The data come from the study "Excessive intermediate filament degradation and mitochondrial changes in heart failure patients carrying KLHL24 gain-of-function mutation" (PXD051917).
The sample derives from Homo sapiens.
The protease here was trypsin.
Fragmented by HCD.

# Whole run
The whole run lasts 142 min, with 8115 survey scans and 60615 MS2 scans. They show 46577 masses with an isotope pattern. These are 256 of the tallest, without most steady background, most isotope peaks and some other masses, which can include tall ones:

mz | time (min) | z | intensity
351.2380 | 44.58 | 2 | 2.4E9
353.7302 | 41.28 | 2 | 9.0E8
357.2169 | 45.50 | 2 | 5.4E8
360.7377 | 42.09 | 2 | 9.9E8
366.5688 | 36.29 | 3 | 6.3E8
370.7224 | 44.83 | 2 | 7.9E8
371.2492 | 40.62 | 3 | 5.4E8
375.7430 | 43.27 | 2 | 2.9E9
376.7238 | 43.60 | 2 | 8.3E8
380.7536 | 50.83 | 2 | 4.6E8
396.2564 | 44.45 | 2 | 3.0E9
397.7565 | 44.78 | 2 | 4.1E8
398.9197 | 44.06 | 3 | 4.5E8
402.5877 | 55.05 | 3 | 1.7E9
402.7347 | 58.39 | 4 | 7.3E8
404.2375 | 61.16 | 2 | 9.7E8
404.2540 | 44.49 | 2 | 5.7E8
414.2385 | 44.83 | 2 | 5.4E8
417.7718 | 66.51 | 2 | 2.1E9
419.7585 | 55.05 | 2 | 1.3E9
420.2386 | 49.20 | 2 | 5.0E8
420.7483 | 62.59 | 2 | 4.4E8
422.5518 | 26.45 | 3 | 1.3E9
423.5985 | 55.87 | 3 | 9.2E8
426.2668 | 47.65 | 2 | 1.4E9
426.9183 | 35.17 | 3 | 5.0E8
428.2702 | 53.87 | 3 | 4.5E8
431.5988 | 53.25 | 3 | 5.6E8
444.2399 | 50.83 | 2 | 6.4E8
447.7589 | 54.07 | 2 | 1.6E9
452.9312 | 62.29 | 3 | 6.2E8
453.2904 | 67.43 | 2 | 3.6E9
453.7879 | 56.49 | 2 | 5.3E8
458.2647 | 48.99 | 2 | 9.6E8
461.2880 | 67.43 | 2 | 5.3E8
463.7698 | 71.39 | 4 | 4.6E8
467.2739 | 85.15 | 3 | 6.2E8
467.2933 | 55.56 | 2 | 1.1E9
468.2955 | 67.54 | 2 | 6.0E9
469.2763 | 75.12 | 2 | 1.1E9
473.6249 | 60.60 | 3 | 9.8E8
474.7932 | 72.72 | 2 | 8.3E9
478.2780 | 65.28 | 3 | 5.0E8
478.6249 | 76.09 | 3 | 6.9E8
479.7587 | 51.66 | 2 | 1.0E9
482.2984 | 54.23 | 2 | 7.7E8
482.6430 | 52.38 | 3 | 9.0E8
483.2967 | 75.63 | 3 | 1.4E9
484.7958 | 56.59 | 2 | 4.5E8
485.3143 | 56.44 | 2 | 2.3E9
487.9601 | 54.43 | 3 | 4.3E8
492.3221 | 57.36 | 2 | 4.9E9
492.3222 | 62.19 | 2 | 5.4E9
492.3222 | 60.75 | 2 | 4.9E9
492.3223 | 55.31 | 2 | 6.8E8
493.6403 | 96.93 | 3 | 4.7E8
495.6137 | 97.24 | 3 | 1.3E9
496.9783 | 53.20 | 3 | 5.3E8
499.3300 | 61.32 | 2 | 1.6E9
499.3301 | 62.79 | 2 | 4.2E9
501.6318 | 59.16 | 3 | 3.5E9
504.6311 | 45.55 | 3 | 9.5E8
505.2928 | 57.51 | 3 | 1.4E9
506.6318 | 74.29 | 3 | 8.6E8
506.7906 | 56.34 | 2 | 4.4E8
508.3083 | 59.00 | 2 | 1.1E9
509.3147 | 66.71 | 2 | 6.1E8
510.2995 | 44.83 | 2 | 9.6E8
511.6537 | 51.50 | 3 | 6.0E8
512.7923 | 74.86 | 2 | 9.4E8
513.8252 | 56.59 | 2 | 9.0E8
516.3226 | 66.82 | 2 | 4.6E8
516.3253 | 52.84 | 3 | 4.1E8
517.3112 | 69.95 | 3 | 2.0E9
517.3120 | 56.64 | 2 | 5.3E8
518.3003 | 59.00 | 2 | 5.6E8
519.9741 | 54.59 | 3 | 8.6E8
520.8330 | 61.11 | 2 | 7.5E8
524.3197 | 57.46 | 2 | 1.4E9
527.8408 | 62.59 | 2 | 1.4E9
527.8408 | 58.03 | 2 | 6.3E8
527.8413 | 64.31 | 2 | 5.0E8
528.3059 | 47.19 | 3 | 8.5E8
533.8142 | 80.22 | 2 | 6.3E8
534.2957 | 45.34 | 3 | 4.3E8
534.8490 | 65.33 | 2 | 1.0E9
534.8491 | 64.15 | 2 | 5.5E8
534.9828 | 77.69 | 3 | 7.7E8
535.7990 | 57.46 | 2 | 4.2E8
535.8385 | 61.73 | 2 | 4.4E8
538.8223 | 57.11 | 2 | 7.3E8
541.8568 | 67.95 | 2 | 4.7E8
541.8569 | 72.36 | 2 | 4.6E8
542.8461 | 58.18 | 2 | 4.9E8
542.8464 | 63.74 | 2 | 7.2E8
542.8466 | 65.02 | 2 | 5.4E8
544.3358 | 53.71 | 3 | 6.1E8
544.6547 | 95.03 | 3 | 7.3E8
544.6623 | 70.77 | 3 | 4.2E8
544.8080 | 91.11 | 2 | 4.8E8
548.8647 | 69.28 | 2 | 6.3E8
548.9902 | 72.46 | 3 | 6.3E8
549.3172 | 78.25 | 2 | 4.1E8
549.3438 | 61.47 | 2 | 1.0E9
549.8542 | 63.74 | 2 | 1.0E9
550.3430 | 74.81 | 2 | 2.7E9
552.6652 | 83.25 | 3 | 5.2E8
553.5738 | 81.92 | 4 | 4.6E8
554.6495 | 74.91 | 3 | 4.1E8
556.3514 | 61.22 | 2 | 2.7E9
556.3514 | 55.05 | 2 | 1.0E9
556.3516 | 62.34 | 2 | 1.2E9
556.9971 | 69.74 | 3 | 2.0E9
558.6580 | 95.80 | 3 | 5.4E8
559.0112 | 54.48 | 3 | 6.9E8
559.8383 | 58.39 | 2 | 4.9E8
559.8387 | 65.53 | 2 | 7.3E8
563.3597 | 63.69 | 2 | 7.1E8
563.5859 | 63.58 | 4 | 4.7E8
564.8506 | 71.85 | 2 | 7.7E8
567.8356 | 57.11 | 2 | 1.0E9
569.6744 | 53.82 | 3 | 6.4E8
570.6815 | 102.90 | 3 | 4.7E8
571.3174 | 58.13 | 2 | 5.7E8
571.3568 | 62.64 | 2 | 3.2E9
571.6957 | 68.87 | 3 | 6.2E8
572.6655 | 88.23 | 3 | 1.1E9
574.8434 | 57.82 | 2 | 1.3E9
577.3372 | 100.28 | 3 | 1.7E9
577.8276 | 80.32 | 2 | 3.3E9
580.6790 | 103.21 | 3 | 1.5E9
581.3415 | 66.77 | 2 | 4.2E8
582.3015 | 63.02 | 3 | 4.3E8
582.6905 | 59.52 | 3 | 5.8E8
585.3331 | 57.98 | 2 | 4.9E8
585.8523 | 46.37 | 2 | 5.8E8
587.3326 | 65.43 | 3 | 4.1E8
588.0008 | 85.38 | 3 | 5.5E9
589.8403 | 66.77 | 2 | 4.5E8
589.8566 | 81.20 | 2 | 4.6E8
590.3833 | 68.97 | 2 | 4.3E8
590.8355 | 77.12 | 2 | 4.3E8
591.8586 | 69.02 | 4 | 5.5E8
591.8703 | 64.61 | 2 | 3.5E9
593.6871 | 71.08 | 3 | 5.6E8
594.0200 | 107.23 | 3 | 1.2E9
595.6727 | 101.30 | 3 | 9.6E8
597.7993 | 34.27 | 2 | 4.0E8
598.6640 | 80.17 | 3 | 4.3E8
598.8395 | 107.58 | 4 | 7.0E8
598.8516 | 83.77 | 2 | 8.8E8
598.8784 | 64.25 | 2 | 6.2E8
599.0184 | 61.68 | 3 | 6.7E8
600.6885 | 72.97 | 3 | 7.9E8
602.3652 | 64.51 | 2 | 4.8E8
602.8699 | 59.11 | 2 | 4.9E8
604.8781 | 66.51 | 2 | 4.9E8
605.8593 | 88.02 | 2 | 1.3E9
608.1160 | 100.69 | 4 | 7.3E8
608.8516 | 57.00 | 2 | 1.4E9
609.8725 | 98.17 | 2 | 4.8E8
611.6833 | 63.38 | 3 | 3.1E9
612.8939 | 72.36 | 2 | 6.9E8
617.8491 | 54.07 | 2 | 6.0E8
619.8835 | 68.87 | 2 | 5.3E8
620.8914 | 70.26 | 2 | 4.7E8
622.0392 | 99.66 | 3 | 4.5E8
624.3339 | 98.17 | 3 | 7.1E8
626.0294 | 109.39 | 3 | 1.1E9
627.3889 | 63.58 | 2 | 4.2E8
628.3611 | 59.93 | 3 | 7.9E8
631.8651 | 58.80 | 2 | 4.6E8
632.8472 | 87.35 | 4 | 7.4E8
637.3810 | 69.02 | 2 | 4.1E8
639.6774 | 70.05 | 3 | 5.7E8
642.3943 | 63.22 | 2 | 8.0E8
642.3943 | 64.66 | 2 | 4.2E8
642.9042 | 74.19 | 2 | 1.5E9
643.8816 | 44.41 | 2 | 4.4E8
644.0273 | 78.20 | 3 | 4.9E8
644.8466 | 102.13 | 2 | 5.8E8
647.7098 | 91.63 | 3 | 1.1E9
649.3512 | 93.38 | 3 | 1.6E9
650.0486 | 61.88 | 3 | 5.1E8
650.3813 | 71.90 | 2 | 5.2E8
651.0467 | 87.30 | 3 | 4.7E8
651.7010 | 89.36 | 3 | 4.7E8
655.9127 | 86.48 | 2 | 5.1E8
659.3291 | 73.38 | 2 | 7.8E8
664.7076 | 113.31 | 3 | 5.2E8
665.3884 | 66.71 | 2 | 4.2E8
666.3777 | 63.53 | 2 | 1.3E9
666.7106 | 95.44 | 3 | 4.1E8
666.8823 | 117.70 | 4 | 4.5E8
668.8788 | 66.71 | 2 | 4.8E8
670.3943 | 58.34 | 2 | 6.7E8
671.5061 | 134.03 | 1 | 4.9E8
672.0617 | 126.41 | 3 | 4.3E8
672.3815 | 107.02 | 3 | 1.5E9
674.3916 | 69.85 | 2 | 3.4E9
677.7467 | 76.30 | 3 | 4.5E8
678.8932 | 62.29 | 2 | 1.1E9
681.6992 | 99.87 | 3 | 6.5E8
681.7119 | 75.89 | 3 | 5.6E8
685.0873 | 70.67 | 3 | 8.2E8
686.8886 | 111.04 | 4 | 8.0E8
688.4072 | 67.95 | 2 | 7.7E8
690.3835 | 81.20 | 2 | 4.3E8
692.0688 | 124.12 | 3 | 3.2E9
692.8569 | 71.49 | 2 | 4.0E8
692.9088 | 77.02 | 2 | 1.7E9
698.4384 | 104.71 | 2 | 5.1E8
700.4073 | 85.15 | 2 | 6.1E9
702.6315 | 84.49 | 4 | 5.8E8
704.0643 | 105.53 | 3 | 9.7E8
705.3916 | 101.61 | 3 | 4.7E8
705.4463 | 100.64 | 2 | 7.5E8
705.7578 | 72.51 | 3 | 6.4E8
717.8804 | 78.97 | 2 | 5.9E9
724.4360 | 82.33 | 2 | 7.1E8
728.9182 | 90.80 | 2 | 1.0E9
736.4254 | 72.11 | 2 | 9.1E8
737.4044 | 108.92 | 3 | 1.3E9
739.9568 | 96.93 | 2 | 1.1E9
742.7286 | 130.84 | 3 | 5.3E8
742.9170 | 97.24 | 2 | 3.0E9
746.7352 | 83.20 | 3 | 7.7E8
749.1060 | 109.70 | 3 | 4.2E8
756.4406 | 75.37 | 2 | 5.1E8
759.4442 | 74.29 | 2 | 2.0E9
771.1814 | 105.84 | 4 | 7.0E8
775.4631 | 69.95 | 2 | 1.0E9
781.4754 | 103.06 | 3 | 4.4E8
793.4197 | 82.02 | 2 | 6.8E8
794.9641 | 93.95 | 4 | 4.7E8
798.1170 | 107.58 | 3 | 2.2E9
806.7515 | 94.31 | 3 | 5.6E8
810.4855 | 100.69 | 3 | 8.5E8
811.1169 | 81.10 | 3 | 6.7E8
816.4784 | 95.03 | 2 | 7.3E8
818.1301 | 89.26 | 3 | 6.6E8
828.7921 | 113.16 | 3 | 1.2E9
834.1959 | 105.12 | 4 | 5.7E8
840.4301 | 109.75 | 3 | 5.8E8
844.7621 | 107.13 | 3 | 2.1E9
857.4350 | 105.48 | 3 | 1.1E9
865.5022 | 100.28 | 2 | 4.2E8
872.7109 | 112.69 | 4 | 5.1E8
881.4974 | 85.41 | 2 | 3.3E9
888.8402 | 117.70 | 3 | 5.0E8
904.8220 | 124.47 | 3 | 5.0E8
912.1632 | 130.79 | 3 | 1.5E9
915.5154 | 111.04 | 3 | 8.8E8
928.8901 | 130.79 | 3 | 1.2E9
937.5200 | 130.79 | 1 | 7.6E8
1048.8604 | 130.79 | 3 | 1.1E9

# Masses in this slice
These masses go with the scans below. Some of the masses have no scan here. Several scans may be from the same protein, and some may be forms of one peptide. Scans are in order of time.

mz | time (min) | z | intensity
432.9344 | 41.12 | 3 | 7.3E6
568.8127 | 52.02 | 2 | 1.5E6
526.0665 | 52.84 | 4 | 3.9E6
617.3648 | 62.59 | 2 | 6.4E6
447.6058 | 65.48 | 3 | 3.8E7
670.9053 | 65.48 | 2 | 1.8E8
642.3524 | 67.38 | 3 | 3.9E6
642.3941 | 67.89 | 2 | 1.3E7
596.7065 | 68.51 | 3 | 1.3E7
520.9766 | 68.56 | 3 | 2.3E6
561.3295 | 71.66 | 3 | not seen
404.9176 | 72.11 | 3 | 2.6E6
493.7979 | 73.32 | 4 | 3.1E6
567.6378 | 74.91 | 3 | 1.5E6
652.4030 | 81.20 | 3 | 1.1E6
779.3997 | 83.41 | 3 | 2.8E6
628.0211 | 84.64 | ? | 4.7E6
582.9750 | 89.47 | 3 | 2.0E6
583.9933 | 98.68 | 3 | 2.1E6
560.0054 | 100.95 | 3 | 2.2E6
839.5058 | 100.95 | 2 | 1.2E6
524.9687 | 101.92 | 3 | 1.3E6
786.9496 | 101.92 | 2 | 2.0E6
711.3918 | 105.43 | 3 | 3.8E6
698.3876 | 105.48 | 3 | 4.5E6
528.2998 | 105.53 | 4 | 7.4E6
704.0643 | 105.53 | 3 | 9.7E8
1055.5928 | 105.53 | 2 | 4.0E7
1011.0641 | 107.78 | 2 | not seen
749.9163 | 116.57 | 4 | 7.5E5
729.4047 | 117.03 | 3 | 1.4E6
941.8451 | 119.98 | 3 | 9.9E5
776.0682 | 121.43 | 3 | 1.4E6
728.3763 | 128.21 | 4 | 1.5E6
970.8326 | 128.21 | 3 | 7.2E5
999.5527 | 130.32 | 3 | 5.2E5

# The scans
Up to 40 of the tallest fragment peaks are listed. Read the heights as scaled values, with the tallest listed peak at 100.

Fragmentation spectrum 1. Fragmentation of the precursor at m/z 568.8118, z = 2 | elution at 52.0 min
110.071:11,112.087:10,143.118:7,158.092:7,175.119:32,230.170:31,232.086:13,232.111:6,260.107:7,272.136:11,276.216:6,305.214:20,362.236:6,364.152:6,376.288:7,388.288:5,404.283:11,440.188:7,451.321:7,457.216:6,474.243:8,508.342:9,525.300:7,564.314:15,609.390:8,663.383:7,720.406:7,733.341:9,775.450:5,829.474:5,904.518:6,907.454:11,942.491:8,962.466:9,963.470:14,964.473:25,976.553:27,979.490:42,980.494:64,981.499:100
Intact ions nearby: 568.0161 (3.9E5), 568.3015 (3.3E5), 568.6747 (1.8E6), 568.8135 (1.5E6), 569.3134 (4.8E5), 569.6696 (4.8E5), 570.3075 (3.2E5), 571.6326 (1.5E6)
Putative peptide: (+304.21)-VC(+57.02)VGQNR [high, 99%]
Fragment assignments:
112.087  R-NH3 immonium
158.092  y1-NH3
175.119  y1
272.136  y2-NH3
305.214  cleaved tag
376.288  a1
404.283  b1
457.216  y4-NH3
474.243  y4
564.314  b2
663.383  b3
720.406  b4
733.341  y6

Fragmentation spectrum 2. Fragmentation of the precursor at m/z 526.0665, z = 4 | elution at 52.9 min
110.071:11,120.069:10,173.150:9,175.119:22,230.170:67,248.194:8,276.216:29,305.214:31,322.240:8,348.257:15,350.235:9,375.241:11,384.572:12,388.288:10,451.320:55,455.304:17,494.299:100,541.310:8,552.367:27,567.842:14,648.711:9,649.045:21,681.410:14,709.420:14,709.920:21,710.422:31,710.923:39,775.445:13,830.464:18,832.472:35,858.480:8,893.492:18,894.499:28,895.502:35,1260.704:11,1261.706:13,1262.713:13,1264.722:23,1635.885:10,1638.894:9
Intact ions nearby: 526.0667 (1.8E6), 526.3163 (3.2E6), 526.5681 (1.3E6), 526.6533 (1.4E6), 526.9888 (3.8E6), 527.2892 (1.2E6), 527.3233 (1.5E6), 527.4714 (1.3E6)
Putative peptide: (+304.21)-K(+304.21)REEPTAETK(+304.21) [fairly high, 90%]
Fragment assignments:
305.214  cleaved tag
384.572  b4+++
451.320  y1
552.367  y2
567.842  b4-NH3++
681.410  y3
710.923  b7++
775.445  b8++

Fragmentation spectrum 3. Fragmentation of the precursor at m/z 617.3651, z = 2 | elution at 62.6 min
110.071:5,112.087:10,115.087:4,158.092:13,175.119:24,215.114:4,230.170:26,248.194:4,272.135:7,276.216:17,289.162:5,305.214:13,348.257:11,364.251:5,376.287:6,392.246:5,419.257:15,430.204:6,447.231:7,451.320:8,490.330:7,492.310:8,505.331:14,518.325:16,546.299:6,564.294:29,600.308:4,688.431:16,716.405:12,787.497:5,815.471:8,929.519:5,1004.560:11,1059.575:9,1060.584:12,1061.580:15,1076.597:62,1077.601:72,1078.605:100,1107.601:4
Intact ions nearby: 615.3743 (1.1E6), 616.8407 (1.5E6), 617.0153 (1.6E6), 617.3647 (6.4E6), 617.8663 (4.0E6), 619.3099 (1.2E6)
Putative peptide: (+304.21)-NVVAVGTGGR [high, 99%]
Fragment assignments:
112.087  R-NH3 immonium
158.092  y1-NH3
175.119  y1
215.114  y2-NH3
272.135  y3-NH3
289.162  y3
305.214  cleaved tag
419.257  b1
430.204  y5-NH3
447.231  y5
490.330  a2
518.325  b2
546.299  y6
600.308  y7-NH3
688.431  b4
716.405  y8
787.497  b5
815.471  y9

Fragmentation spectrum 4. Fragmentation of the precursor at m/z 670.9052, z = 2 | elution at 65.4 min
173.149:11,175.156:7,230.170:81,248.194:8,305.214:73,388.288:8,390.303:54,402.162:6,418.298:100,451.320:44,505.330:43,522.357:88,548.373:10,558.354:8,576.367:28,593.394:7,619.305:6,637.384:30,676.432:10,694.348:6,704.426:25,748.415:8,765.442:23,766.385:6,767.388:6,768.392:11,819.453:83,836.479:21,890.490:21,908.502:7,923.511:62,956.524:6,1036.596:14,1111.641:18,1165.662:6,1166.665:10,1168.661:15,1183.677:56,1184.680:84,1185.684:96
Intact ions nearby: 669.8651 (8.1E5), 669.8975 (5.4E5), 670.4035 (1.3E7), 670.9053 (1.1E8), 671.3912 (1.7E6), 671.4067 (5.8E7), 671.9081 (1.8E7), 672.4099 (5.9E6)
Putative peptide: (+304.21)-ISAQDAK(+304.21) [high, 99%]
Fragment assignments:
305.214  cleaved tag
390.303  a1
402.162  int SAQD
418.298  b1
451.320  y1
505.330  b2
522.357  y2
548.373  a3
558.354  b3-H2O
576.367  b3
637.384  y3
676.432  a4
704.426  b4
748.415  y4-NH3
765.442  y4
819.453  b5
836.479  y5
890.490  b6
923.511  y6

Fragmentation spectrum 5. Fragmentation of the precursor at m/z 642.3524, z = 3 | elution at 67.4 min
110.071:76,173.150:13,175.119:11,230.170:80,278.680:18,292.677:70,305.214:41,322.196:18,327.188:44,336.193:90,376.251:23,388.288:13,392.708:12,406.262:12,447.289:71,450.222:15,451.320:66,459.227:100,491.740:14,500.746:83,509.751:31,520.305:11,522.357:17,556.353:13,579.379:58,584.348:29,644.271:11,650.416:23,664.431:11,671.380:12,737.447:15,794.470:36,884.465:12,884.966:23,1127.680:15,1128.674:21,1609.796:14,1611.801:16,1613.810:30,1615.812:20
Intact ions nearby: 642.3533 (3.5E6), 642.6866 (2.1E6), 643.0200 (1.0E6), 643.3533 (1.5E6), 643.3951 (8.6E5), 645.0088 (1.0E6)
Putative peptide: (+304.21)-AAHSMDTLGSAGAK(+304.21) [high, 99%]
Fragment assignments:
110.071  H immonium
292.677  b3++
305.214  cleaved tag
327.188  b4-H2O++
336.193  b4++
376.251  b1
392.708  b5-H2O++
447.289  b2
450.222  b6-H2O++
451.320  y1
459.227  b6++
500.746  b7-H2O++
509.751  b7++
522.357  y2
556.353  a3
579.379  y3
584.348  b3
650.416  y4
671.380  b4
737.447  y5
794.470  y6

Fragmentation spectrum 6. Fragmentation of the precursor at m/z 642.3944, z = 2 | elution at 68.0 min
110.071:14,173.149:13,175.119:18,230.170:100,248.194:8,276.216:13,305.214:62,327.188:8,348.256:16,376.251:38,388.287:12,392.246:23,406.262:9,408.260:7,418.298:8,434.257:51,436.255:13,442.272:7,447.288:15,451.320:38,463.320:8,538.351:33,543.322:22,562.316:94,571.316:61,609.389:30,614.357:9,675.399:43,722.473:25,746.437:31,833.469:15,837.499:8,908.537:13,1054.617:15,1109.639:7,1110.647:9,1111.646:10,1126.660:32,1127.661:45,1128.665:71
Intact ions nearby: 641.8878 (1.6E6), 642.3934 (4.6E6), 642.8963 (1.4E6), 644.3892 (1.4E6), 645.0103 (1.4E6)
Putative peptide: (+304.21)-AADIASK(+304.21) [high, 99%]
Fragment assignments:
305.214  cleaved tag
348.256  a1
376.251  b1
447.288  b2
451.320  y1
538.351  y2
562.316  b3
609.389  y3
675.399  b4
722.473  y4
746.437  b5
833.469  b6
837.499  y5
908.537  y6

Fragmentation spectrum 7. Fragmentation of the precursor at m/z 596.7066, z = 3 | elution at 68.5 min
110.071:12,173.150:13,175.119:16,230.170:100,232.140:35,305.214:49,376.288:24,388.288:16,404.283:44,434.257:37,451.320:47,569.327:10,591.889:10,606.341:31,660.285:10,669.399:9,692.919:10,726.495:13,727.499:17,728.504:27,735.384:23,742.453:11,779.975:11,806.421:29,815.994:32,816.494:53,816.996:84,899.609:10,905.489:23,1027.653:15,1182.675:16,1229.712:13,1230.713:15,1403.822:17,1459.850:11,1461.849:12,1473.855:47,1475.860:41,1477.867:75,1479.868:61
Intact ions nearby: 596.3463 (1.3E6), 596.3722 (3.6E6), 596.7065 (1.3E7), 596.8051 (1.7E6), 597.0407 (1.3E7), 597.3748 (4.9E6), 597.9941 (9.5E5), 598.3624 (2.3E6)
Putative peptide: (+304.21)-VSDEAVK(+304.21)K(+304.21) [high, 99%]
Fragment assignments:
305.214  cleaved tag
376.288  a1
404.283  b1
451.320  y1
591.889  y5++
606.341  b3
669.399  b7++
692.919  y7++
735.384  b4
806.421  b5
905.489  b6

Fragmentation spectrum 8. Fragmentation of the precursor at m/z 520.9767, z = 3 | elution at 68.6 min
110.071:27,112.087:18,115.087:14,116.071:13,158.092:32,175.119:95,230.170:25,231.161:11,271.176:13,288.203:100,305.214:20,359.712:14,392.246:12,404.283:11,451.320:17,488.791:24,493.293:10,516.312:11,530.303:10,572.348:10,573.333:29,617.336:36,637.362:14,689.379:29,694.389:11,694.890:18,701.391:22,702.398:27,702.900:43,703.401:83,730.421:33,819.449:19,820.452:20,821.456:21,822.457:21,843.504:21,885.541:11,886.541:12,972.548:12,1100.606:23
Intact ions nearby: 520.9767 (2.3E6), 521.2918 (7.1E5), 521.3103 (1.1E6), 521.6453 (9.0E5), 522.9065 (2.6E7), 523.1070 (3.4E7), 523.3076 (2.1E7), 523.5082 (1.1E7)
Putative peptide: (+304.21)-RQEILSNAGLR [high, 99%]
Fragment assignments:
112.087  R-NH3 immonium
158.092  y1-NH3
175.119  y1
231.161  b1++
271.176  y2-NH3
288.203  y2
305.214  cleaved tag
359.712  b3++
516.312  b6++
530.303  y5
572.348  b2-NH3
573.333  b7++
617.336  y6
637.362  b9++
701.391  b3-NH3
730.421  y7
843.504  y8
972.548  y9
1100.606  y10

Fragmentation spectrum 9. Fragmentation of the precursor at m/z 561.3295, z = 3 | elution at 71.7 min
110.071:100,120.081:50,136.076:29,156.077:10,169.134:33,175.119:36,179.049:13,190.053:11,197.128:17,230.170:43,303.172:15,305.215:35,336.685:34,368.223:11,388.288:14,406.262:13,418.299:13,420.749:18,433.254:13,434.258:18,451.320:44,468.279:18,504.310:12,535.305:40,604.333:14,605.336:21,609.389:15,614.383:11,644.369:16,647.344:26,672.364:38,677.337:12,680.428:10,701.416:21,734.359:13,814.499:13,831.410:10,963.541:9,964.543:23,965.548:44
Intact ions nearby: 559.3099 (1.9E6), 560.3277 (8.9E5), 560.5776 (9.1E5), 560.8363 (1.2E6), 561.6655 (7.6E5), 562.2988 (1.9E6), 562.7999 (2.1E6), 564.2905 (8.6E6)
Putative peptide: (+304.21)-TEHPVISYK(+304.21) [high, 99%]
Fragment assignments:
110.071  H immonium
136.076  Y immonium
305.215  cleaved tag
336.685  b3++
406.262  b1
451.320  y1
535.305  b2
614.383  y2
644.369  a3
672.364  b3
701.416  y3
814.499  y4
Likely also present: (+304.21)-GGGGNFGPGPGSNFR, 3+, precursor 561.28. Ions: y1 175.119, b5 647.344, y6 677.337, y7 734.359, y8 831.410

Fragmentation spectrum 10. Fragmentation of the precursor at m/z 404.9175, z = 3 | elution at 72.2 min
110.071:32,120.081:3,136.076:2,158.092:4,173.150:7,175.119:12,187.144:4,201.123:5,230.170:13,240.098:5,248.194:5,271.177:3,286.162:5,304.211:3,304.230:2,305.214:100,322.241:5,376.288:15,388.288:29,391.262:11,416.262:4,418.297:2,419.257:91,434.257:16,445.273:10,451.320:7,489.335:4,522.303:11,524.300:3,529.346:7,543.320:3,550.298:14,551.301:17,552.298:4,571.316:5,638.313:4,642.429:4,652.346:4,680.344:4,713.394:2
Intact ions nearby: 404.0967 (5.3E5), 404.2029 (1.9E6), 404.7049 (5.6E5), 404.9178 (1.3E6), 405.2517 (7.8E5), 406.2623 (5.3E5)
Putative peptide: (+304.21)-EHLIQLR [high, 99%]
Fragment assignments:
110.071  H immonium
158.092  y1-NH3
175.119  y1
271.177  y2-NH3
286.162  b2++
305.214  cleaved tag
416.262  y3
434.257  b1
529.346  y4
543.320  a2
571.316  b2
642.429  y5

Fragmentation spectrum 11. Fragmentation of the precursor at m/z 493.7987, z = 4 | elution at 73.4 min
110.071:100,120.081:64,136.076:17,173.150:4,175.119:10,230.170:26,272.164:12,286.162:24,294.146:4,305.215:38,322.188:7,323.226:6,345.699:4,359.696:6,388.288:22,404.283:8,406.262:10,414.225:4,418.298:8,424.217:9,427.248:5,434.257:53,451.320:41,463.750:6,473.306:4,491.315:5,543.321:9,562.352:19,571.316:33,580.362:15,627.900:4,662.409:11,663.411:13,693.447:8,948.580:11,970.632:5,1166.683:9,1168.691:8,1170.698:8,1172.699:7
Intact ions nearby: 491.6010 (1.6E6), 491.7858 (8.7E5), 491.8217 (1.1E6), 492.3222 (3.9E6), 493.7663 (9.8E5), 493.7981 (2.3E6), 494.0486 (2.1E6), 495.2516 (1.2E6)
Putative peptide: (+304.21)-EHFEK(+304.21)LEK(+304.21) [high, 99%]
Fragment assignments:
110.071  H immonium
120.081  F immonium
286.162  b2++
305.215  cleaved tag
359.696  b3++
406.262  a1
424.217  b4++
427.248  b5+++
434.257  b1
451.320  y1
543.321  a2
562.352  y2-H2O
571.316  b2
580.362  y2
627.900  y5++
693.447  y3

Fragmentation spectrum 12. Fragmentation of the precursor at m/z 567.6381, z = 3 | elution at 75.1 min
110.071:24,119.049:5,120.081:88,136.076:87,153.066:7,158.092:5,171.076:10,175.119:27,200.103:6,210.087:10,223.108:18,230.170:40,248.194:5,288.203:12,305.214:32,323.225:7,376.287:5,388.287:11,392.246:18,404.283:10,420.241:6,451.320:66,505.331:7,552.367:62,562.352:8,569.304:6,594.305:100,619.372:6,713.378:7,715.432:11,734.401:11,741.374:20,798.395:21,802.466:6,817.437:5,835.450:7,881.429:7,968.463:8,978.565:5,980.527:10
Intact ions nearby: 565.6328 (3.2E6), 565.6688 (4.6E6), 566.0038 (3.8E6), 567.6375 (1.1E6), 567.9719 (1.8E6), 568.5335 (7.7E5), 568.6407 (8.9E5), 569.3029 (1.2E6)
Putative peptide: (+304.21)-SSDFGTSYTK(+304.21) [high, 99%]
Fragment assignments:
120.081  F immonium
136.076  Y immonium
305.214  cleaved tag
392.246  b1
451.320  y1
552.367  y2
594.305  b3
713.378  a4
715.432  y3
741.374  b4
798.395  b5
802.466  y4
881.429  b6-H2O
968.463  b7-H2O

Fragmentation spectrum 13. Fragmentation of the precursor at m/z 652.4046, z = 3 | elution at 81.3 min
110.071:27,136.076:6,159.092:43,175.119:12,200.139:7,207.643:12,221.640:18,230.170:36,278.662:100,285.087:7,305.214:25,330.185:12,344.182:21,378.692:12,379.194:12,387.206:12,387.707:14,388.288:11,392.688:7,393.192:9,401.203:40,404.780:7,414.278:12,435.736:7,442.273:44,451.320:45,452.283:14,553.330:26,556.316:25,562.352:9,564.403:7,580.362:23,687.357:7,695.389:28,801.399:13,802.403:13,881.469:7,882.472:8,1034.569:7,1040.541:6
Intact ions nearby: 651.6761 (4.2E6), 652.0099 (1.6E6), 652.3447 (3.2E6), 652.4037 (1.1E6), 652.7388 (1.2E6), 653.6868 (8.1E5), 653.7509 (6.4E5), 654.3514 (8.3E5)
Putative peptide: (+304.21)-K(+304.21)AIPEEDLK(+304.21) [fairly high, 90%]
Fragment assignments:
305.214  cleaved tag
404.780  b2++
451.320  y1
564.403  y2
1034.569  y6
Likely also present: (+304.21)-HNMNIGTWDEK(+304.21), 3+, precursor 651.68. Ions: b2 556.316, y2 580.362, b3 687.357, y3 695.389, b4 801.399, y4 881.469

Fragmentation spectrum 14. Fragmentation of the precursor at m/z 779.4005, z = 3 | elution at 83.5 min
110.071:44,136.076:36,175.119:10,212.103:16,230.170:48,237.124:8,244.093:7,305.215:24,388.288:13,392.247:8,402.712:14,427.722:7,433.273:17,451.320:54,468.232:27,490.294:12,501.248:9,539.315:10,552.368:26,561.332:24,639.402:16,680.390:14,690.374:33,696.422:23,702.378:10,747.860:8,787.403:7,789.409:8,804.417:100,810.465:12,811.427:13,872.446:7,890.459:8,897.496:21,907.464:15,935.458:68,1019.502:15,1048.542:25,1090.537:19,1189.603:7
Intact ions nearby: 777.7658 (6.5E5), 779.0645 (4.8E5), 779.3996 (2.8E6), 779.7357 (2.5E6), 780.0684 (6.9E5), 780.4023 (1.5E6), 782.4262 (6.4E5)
Putative peptide: (+304.21)-SFYSTEAVQAHMNDK(+304.21) [high, 99%]
Fragment assignments:
110.071  H immonium
136.076  Y immonium
305.215  cleaved tag
392.247  b1
451.320  y1
539.315  b2
680.390  y3
702.378  b3
789.409  b4
811.427  y4
872.446  b5-H2O
890.459  b5
1019.502  b6
1090.537  b7
1189.603  b8

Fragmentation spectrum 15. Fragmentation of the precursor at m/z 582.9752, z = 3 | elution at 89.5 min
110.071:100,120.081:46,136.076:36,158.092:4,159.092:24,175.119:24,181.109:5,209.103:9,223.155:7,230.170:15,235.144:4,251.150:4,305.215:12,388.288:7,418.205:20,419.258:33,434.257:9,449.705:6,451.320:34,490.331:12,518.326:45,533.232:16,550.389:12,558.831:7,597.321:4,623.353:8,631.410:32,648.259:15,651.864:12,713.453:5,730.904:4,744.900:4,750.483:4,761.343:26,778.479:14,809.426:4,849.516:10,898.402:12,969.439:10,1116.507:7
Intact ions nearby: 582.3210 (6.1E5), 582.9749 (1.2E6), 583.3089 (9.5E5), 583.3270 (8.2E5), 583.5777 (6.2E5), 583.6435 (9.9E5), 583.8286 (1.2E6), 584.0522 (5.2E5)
Putative peptide: (+304.21)-NVLFAHLDDNER [high, 99%]
Fragment assignments:
110.071  H immonium
120.081  F immonium
158.092  y1-NH3
175.119  y1
181.109  int AH-CO
209.103  int AH
223.155  int HL-CO
251.150  int HL
305.215  cleaved tag
418.205  y3
419.258  b1
449.705  y7++
490.331  a2
518.326  b2
533.232  y4
631.410  b3
648.259  y5
750.483  a4
761.343  y6
778.479  b4
849.516  b5
898.402  y7
969.439  y8
1116.507  y9

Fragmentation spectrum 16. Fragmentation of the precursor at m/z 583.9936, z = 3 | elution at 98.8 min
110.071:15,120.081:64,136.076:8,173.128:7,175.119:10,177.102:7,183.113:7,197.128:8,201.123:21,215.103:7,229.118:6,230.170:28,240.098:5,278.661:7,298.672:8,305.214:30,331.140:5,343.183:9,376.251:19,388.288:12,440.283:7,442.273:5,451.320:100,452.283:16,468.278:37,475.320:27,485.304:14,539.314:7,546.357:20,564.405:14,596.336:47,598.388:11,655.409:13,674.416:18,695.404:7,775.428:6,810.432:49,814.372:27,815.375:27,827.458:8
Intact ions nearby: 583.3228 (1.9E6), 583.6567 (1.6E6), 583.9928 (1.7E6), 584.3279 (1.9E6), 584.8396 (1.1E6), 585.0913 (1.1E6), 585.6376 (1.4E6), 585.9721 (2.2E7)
Putative peptide: (+304.21)-YQVDLGDGFK(+304.21) [high, 99%]
Fragment assignments:
120.081  F immonium
136.076  Y immonium
201.123  int DL-CO
215.103  int VD
229.118  int DL
305.214  cleaved tag
440.283  a1
451.320  y1
468.278  b1
596.336  b2
598.388  y2
655.409  y3
695.404  b3
810.432  b4
827.458  y5

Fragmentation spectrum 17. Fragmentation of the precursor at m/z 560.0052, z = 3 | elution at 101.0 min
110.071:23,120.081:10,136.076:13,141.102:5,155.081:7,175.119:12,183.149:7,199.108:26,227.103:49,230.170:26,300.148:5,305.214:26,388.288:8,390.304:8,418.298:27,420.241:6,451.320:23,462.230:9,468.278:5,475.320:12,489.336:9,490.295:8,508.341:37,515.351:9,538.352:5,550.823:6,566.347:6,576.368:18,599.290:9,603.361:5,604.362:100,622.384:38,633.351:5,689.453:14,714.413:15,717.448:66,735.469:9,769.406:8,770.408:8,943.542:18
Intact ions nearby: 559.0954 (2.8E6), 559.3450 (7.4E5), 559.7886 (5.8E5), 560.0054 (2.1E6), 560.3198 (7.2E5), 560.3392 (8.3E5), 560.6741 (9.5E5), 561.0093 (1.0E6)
Putative peptide: (+304.21)-LGELPEINGK(+304.21) [high, 99%]
Fragment assignments:
199.108  int PE-CO
227.103  int PE
305.214  cleaved tag
390.304  a1
418.298  b1
451.320  y1
475.320  b2
508.341  y2
576.368  a3
604.362  b3
622.384  y3
689.453  a4
717.448  b4
735.469  y4
943.542  b6

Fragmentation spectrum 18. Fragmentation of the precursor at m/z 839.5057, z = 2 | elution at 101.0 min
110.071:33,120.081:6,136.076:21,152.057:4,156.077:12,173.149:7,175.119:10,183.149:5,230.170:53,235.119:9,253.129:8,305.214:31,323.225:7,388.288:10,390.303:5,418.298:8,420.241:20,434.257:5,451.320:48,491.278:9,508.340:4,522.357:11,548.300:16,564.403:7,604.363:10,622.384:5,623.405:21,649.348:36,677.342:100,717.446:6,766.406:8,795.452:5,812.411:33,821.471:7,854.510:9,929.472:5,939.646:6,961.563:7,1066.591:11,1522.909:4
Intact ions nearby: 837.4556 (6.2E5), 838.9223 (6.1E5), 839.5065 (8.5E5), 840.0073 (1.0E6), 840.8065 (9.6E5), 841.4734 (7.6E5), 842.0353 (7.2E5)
Same neutral mass as scan 17, in a different charge state and at about the same time. The peaks in common include that scan's b1, b3, b4, y1, y2 and y3.
Putative peptide: (+304.21)-LGELPEINGK(+304.21) [fairly high, 90%]
Fragment assignments:
305.214  cleaved tag
390.303  a1
418.298  b1
451.320  y1
508.340  y2
604.363  b3
622.384  y3
717.446  b4
961.563  y6

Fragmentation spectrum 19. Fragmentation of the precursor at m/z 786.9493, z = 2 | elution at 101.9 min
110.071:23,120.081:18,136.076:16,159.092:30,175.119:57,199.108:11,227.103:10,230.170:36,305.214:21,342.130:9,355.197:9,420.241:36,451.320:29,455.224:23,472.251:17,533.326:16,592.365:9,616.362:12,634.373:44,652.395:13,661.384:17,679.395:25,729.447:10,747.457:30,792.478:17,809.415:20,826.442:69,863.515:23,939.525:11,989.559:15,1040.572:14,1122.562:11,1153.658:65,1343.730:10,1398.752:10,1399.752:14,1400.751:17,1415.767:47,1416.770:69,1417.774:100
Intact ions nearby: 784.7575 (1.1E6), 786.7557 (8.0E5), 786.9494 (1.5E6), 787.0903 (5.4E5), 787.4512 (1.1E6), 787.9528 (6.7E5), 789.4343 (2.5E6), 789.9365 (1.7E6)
Putative peptide: (+304.21)-DLTIPGLSPAER [high, 99%]
Fragment assignments:
175.119  y1
305.214  cleaved tag
355.197  int PGLS
420.241  b1
455.224  y4-NH3
472.251  y4
533.326  b2
616.362  b3-H2O
634.373  b3
729.447  b4-H2O
747.457  b4
809.415  y8-NH3
826.442  y8
939.525  y9
1040.572  y10
1153.658  y11
Likely also present: (+304.21)-TSVSLAWSVPEDEGGSK(+304.21), 3+, precursor 786.42. Ions: y1 451.320, b3 592.365, y4 652.395, b4 679.395, b5 792.478, b6 863.515, y8 1122.562

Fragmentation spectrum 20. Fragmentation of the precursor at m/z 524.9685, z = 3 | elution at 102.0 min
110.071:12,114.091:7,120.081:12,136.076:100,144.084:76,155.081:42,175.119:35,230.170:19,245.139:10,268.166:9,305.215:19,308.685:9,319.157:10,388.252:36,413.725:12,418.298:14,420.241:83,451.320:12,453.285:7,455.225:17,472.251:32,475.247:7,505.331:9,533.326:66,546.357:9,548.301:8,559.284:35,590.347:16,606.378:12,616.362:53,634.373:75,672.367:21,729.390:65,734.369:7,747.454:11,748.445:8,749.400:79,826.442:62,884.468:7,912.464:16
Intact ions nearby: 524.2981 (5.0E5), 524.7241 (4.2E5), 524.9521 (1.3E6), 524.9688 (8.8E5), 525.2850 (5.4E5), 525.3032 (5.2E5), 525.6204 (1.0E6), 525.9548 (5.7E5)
The same neutral mass as scan 19, at another charge and at about the same time. Recurring here: that scan's b1, b2, b3, b4, y1, y4 and y8.
Putative peptide: (+304.21)-DLTIPGLSPAER [high, 99%]
Fragment assignments:
155.081  int PG
175.119  y1
268.166  int IPG
305.215  cleaved tag
413.725  y8++
420.241  b1
455.225  y4-NH3
472.251  y4
505.331  a2
533.326  b2
559.284  y5
606.378  a3
616.362  b3-H2O
634.373  b3
672.367  y6
729.390  y7
747.454  b4
826.442  y8

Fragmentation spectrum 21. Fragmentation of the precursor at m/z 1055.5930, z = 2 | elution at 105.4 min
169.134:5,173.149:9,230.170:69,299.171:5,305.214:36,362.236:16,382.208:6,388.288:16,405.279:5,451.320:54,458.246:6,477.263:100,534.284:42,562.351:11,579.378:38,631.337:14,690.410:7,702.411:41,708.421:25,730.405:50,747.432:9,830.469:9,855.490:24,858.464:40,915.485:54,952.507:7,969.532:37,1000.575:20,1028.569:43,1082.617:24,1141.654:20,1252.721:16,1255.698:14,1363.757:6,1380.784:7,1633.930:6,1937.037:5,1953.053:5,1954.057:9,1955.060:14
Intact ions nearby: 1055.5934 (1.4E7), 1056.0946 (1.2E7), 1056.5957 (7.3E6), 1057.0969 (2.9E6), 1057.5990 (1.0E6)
Putative peptide: (+304.21)-GDGPVQGIINFEQK(+304.21) [high, 99%]
Fragment assignments:
299.171  int QGI
305.214  cleaved tag
362.236  b1
382.208  int GPVQ
451.320  y1
477.263  b2
534.284  b3
562.351  y2-NH3
579.378  y2
631.337  b4
690.410  y3-H2O
702.411  a5
708.421  y3
730.405  b5
830.469  a6
855.490  y4
858.464  b6
915.485  b7
952.507  y5-NH3
969.532  y5
1000.575  a8
1028.569  b8
1082.617  y6
1141.654  b9
1252.721  y8
1255.698  b10
1363.757  y9-NH3
1380.784  y9
1633.930  y12

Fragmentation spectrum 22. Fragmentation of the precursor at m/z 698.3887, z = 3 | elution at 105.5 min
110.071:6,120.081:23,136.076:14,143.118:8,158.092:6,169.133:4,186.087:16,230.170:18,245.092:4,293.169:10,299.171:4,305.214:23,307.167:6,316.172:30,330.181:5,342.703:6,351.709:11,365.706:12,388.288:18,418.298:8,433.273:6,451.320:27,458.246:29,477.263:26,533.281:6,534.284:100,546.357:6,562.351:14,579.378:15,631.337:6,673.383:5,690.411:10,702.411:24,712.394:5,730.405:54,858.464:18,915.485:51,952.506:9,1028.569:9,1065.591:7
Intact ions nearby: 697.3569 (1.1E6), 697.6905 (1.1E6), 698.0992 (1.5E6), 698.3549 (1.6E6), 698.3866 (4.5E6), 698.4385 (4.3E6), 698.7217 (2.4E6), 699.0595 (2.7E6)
Against scan 21, the neutral mass is about 17.03 Da lighter. Shared peaks include that scan's b3, b4, b5, b6, b7, b8, y1 and y2. Shifted by that mass: that scan's y5 to 952.506, y6 to 1065.591.
Putative peptide: (+304.21)-GDGPVQGIIN(-17.03)FEQK(+304.21) [medium, 70%]
Fragment assignments:
120.081  F immonium
158.092  int QG-CO
186.087  int QG
245.092  int N(-17.03)F
299.171  int QGI
305.214  cleaved tag
451.320  y1
477.263  b2
534.284  b3
562.351  y2-NH3
579.378  y2
631.337  b4
690.411  y3-H2O
702.411  a5
712.394  b5-H2O
730.405  b5
858.464  b6
915.485  b7
952.506  y5
1028.569  b8
1065.591  y6

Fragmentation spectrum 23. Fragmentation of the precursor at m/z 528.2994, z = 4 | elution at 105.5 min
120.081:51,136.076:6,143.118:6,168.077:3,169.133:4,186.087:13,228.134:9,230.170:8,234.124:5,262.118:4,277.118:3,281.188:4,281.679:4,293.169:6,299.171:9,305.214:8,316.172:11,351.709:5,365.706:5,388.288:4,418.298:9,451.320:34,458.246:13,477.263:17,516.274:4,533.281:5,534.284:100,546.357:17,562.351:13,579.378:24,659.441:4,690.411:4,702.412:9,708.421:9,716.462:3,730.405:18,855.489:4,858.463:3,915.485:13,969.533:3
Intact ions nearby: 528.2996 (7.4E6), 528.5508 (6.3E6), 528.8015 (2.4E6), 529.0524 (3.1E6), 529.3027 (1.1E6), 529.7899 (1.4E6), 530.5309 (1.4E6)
Same neutral mass as scan 21, at another charge and at about the same time. Recurring here: that scan's b5, b6, b7, y1, y2, y3, y4 and y5.
Putative peptide: (+304.21)-GDGPVQGIINFEQK(+304.21) [high, 99%]
Fragment assignments:
120.081  F immonium
186.087  int QG
228.134  int VQ
234.124  int NF-CO
262.118  int NF
277.118  int FE
281.679  y2-NH3++
299.171  int QGI
305.214  cleaved tag
451.320  y1
477.263  b2
516.274  b3-H2O
534.284  b3
562.351  y2-NH3
579.378  y2
690.411  y3-H2O
702.412  a5
708.421  y3
730.405  b5
855.489  y4
858.463  b6
915.485  b7
969.533  y5

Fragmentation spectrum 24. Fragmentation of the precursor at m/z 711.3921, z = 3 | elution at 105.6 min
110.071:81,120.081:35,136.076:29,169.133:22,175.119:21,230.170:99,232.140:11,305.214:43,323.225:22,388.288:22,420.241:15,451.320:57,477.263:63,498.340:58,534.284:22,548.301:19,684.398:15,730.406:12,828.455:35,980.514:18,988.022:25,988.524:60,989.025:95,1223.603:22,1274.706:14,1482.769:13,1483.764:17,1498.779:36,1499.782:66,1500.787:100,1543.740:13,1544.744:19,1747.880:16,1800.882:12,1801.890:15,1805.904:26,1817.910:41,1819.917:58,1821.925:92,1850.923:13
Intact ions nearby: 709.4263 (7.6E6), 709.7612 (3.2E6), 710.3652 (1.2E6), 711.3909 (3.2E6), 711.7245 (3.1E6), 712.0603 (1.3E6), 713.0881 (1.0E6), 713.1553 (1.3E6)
Putative peptide: (+304.21)-GDGPVQGIINFEQK(+304.21), carrying a sodium ion in place of a proton (+21.982 Da) at an undetermined site [low, 40%]
Fragment assignments:
120.081  F immonium
305.214  cleaved tag
451.320  y1
477.263  b2
534.284  b3
730.406  b5
828.455  y12++
1274.706  y8

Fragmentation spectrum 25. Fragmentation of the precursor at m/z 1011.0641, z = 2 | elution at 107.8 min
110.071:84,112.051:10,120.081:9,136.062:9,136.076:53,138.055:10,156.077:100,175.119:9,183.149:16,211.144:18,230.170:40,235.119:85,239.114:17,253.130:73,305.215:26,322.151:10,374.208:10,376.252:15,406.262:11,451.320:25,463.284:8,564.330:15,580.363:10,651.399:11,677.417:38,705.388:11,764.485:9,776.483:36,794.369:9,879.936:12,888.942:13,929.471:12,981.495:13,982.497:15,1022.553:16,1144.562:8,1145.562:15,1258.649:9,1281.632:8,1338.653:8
Putative peptide: (+304.21)-ASGANFEYIIAEK(+304.21) [high, 99%]
Fragment assignments:
120.081  F immonium
136.076  Y immonium
305.215  cleaved tag
376.252  b1
451.320  y1
463.284  b2
580.363  y2
651.399  y3
705.388  b5
764.485  y4
981.495  b7
982.497  b7 M+1
1144.562  b8

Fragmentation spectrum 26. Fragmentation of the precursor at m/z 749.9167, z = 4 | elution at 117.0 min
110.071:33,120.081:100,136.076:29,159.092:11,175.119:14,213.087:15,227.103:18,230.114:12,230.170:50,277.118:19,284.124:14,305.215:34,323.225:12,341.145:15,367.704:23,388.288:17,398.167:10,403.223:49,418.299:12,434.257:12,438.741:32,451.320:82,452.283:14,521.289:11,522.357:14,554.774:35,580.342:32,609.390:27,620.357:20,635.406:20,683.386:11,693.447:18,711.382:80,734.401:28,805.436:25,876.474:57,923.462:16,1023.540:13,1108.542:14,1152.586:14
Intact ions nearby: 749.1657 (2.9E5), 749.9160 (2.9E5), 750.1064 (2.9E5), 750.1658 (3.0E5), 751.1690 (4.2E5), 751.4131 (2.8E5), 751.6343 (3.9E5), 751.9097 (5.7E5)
Putative peptide: (+304.21)-ESVNAAFEMTLTEGSK(+304.21)LEK(+304.21) [high, 99%]
Fragment assignments:
120.081  F immonium
305.215  cleaved tag
434.257  b1
451.320  y1
521.289  b2
620.357  b3
635.406  y6++
693.447  y3
734.401  b4
805.436  b5
876.474  b6
1023.540  b7
1152.586  b8

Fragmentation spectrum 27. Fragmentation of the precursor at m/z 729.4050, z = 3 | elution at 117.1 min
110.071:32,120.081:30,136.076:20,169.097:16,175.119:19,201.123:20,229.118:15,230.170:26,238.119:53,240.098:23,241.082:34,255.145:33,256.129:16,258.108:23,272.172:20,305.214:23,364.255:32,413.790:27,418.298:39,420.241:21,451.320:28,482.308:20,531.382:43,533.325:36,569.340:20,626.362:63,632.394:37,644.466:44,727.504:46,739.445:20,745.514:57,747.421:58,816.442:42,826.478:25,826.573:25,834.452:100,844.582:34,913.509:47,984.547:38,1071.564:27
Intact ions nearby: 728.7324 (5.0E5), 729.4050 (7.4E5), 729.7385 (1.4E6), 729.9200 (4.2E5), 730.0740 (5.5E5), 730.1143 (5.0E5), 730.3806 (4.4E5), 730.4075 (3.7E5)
Putative peptide: (+304.21)-DLVDSPASLASSLGSPLPR [high, 99%]
Fragment assignments:
169.097  int PA
175.119  y1
201.123  int SL
238.119  int SPA-H2O
255.145  y2-NH3
256.129  int SPA
272.172  y2
305.214  cleaved tag
420.241  b1
482.308  y4
533.325  b2
569.340  y5
626.362  y6
632.394  b3
739.445  y7
747.421  b4
816.442  b5-H2O
826.478  y8
834.452  b5
913.509  y9
984.547  y10
1071.564  b8-H2O

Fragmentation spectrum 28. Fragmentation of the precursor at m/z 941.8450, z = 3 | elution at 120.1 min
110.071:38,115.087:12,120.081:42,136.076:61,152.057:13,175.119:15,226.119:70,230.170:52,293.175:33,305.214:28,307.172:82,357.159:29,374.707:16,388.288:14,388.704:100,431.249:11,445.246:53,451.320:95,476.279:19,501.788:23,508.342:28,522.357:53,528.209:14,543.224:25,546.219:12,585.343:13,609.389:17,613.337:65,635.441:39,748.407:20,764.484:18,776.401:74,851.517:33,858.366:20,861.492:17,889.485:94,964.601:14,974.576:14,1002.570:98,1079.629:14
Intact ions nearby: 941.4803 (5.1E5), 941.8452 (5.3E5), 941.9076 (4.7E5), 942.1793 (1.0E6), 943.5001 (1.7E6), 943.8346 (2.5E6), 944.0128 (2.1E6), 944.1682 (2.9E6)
Putative peptide: (+304.21)-NGHYIIPQMADSLDLSELAK(+304.21) [high, 99%]
Fragment assignments:
110.071  H immonium
136.076  Y immonium
226.119  int PQ
305.214  cleaved tag
307.172  b3++
357.159  int PQM
388.704  b4++
445.246  b5++
451.320  y1
476.279  b2
501.788  b6++
522.357  y2
543.224  int PQMAD
585.343  a3
613.337  b3
635.441  y3
748.407  a4
764.484  y4
776.401  b4
851.517  y5
861.492  a5
889.485  b5
964.601  y6
974.576  a6
1002.570  b6
1079.629  y7

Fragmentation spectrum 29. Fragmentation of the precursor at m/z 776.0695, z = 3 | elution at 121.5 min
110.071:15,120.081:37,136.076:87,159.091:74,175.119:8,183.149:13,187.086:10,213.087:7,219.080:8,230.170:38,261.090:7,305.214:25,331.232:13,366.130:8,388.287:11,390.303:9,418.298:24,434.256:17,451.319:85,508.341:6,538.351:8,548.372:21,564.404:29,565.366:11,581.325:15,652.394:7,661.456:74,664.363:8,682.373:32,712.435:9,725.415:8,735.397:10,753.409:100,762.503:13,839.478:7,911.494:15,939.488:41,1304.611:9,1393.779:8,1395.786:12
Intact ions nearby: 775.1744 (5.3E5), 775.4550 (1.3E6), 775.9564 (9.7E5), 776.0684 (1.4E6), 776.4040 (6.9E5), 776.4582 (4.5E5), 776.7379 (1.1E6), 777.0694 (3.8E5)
Putative peptide: (+304.21)-EFTAWYSDMETPLK(+304.21) [high, 99%]
Fragment assignments:
120.081  F immonium
136.076  Y immonium
159.091  W immonium
261.090  int ME
305.214  cleaved tag
331.232  y3++
366.130  int YSD
434.256  b1
451.319  y1
564.404  y2
581.325  b2
661.456  y3
664.363  b3-H2O
682.373  b3
725.415  a4
735.397  b4-H2O
753.409  b4
762.503  y4
911.494  a5
939.488  b5
1304.611  b8

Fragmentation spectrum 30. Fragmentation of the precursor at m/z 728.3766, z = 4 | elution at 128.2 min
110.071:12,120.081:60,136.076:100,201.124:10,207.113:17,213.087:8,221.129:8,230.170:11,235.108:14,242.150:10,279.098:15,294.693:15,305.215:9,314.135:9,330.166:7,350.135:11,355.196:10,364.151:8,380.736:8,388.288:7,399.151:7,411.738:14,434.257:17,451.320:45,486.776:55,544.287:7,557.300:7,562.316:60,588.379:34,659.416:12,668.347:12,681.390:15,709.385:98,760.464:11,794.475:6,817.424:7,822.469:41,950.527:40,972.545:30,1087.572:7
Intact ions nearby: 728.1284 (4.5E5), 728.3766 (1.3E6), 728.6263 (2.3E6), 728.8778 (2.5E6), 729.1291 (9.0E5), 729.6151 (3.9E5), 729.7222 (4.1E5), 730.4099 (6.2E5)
Putative peptide: (+304.21)-EQFLQYAYDITFDPDTAHK(+304.21) [high, 99%]
Fragment assignments:
110.071  H immonium
120.081  F immonium
136.076  Y immonium
207.113  int YA-CO
213.087  int DP
235.108  int YA
242.150  int LQ
279.098  int YD
294.693  y2++
305.215  cleaved tag
314.135  int PDT
330.166  int DIT
350.135  int AYD
364.151  int TFD
380.736  y4++
434.257  b1
451.320  y1
486.776  y6++
544.287  y7++
562.316  b2
588.379  y2
659.416  y3
668.347  y9++
681.390  a3
709.385  b3
760.464  y4
794.475  a4
822.469  b4
950.527  b5
972.545  y6
1087.572  y7

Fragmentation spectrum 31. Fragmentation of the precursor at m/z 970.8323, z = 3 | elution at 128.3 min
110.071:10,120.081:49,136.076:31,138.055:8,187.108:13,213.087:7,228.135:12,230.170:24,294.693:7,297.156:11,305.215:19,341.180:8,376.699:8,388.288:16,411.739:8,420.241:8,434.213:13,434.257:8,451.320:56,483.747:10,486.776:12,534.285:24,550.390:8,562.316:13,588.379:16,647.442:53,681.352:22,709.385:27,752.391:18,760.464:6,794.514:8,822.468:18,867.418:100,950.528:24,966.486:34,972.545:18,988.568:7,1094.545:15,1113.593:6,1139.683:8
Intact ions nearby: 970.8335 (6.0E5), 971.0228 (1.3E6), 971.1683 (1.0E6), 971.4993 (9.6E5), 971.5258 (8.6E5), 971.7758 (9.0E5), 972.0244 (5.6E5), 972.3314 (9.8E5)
Same neutral mass as scan 30, at another charge and at about the same time. Shared peaks include scan 30's b4, b5, y1, y2, y2++, y4, y6 and y6++.
Putative peptide: (+304.21)-EQFLQYAYDITFDPDTAHK(+304.21) [high, 99%]
Fragment assignments:
110.071  H immonium
120.081  F immonium
136.076  Y immonium
294.693  y2++
305.215  cleaved tag
434.257  b1
451.320  y1
486.776  y6++
562.316  b2
588.379  y2
709.385  b3
760.464  y4
822.468  b4
950.528  b5
972.545  y6
1113.593  b6

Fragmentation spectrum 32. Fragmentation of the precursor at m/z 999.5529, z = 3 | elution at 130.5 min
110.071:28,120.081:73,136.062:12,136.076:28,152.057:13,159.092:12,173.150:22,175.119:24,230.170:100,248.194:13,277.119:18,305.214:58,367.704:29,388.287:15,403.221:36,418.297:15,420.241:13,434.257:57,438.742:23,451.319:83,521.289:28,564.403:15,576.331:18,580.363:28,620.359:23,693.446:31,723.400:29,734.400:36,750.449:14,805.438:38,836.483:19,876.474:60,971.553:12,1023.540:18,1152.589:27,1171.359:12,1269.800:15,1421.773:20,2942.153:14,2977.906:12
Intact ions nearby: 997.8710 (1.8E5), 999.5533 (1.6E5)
Same neutral mass as scan 26, at another charge, but 13 min later. The peaks in common include that scan's b3, b4, b5, b6, b7, b8, y1 and y3.
Putative peptide: (+304.21)-ESVNAAFEMTLTEGSK(+304.21)LEK(+304.21) [high, 99%]
Fragment assignments:
120.081  F immonium
277.119  int FE
305.214  cleaved tag
434.257  b1
451.319  y1
521.289  b2
580.363  y2
620.359  b3
693.446  y3
734.400  b4
750.449  y8++
805.438  b5
876.474  b6
1023.540  b7
1152.589  b8
1269.800  y6

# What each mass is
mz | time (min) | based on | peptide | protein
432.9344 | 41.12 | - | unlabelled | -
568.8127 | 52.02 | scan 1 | (+304.21)-VC(+57.02)VGQNR | SEMA5A
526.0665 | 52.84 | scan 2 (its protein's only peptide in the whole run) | (+304.21)-K(+304.21)REEPTAETK(+304.21) | TRMT6 (rests on one peptide)
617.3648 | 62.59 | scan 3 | (+304.21)-NVVAVGTGGR | ZNF622
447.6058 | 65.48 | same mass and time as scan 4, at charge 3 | (+304.21)-ISAQDAK(+304.21) | ECHS1
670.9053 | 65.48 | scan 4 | (+304.21)-ISAQDAK(+304.21) | ECHS1
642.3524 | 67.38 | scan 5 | (+304.21)-AAHSMDTLGSAGAK(+304.21) | ACAD11
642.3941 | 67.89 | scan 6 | (+304.21)-AADIASK(+304.21) | ASMTL
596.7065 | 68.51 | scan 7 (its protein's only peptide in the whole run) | (+304.21)-VSDEAVK(+304.21)K(+304.21) | PPM1B (rests on one peptide)
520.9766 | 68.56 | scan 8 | (+304.21)-RQEILSNAGLR | ASMTL
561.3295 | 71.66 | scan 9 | (+304.21)-TEHPVISYK(+304.21) | SEMA5A
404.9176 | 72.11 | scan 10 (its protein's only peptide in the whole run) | (+304.21)-EHLIQLR | TBC1D10A (rests on one peptide)
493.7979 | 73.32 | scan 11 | (+304.21)-EHFEK(+304.21)LEK(+304.21) | PRKAR1B
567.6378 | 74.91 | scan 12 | (+304.21)-SSDFGTSYTK(+304.21) | SORCS2
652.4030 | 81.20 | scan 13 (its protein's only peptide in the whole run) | (+304.21)-K(+304.21)AIPEEDLK(+304.21) | PHACTR4 (rests on one peptide)
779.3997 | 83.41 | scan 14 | (+304.21)-SFYSTEAVQAHMNDK(+304.21) | ZNF622
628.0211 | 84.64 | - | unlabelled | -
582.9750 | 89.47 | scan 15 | (+304.21)-NVLFAHLDDNER | PRKAR1B
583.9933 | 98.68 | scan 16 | (+304.21)-YQVDLGDGFK(+304.21) | SORCS2
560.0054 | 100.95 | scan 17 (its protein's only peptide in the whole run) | (+304.21)-LGELPEINGK(+304.21) | TFCP2 (rests on one peptide)
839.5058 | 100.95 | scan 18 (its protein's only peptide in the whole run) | (+304.21)-LGELPEINGK(+304.21) | TFCP2 (rests on one peptide)
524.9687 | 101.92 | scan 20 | (+304.21)-DLTIPGLSPAER | ACAD11
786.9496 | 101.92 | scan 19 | (+304.21)-DLTIPGLSPAER | ACAD11
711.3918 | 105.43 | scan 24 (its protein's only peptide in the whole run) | (+304.21)-GDGPVQGIINFEQK(+304.21) and a sodium ion in place of a proton (+21.982 Da), position not fixed by the fragments (only a guess) | SOD1, if the peptide is right (rests on one peptide)
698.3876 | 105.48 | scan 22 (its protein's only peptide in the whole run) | (+304.21)-GDGPVQGIIN(-17.03)FEQK(+304.21) (uncertain) | SOD1, if the peptide is right (rests on one peptide)
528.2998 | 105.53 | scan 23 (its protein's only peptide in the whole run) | (+304.21)-GDGPVQGIINFEQK(+304.21) | SOD1 (rests on one peptide)
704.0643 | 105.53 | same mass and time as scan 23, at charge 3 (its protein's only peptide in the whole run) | (+304.21)-GDGPVQGIINFEQK(+304.21) | SOD1 (rests on one peptide)
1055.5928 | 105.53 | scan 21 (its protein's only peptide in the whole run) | (+304.21)-GDGPVQGIINFEQK(+304.21) | SOD1 (rests on one peptide)
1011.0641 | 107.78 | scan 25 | (+304.21)-ASGANFEYIIAEK(+304.21) | ECHS1
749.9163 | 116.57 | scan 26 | (+304.21)-ESVNAAFEMTLTEGSK(+304.21)LEK(+304.21) | ECHS1
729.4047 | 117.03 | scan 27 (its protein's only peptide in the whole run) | (+304.21)-DLVDSPASLASSLGSPLPR | TLE2 (rests on one peptide)
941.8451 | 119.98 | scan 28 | (+304.21)-NGHYIIPQMADSLDLSELAK(+304.21) | GIT1
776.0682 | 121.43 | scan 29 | (+304.21)-EFTAWYSDMETPLK(+304.21) | TRIM16 (or a close relative)
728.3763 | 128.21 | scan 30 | (+304.21)-EQFLQYAYDITFDPDTAHK(+304.21) | TRIM16
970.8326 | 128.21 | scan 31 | (+304.21)-EQFLQYAYDITFDPDTAHK(+304.21) | TRIM16
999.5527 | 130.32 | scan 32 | (+304.21)-ESVNAAFEMTLTEGSK(+304.21)LEK(+304.21) | ECHS1

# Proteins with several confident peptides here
- Scans 1 and 9: 2 peptides of Semaphorin-5A (SEMA5A, Q13591). These scans cover residues 33-41 and 633-639 of its 1074 residues.
- Scans 3 and 14: 2 peptides of Cytoplasmic 60S subunit biogenesis factor ZNF622 (ZNF622, Q969S3). These scans cover residues 157-166 and 314-328 of its 477 residues.
- Scans 4, 25, 26 and 32: 3 peptides of Enoyl-CoA hydratase, mitochondrial (ECHS1, P30084). These scans cover residues 28-40, 198-204 and 242-260 of its 290 residues.
- Scans 5, 19 and 20: 2 peptides of Acyl-CoA dehydrogenase family member 11 (ACAD11, Q709F0). These scans cover residues 131-142 and 691-704 of its 780 residues.
- Scans 6 and 8: 2 peptides of Probable bifunctional dTTP/UTP pyrophosphatase/methyltransferase protein (ASMTL, O95671). These scans cover residues 24-34 and 321-327 of its 621 residues.
- Scans 11 and 15: 2 peptides of cAMP-dependent protein kinase type I-beta regulatory subunit (PRKAR1B, P31321). These scans cover residues 52-59 and 135-146 of its 381 residues.
- Scans 12 and 16: 2 peptides of VPS10 domain-containing receptor SorCS2 (SORCS2, Q96PQ0). These scans cover residues 184-193 and 816-825 of its 1159 residues.
- Scans 29, 30 and 31: 2 peptides of Tripartite motif-containing protein 16 (TRIM16, O95361). These scans cover residues 366-384 and 475-488 of its 564 residues. 1 of the peptides could also come from a close relative.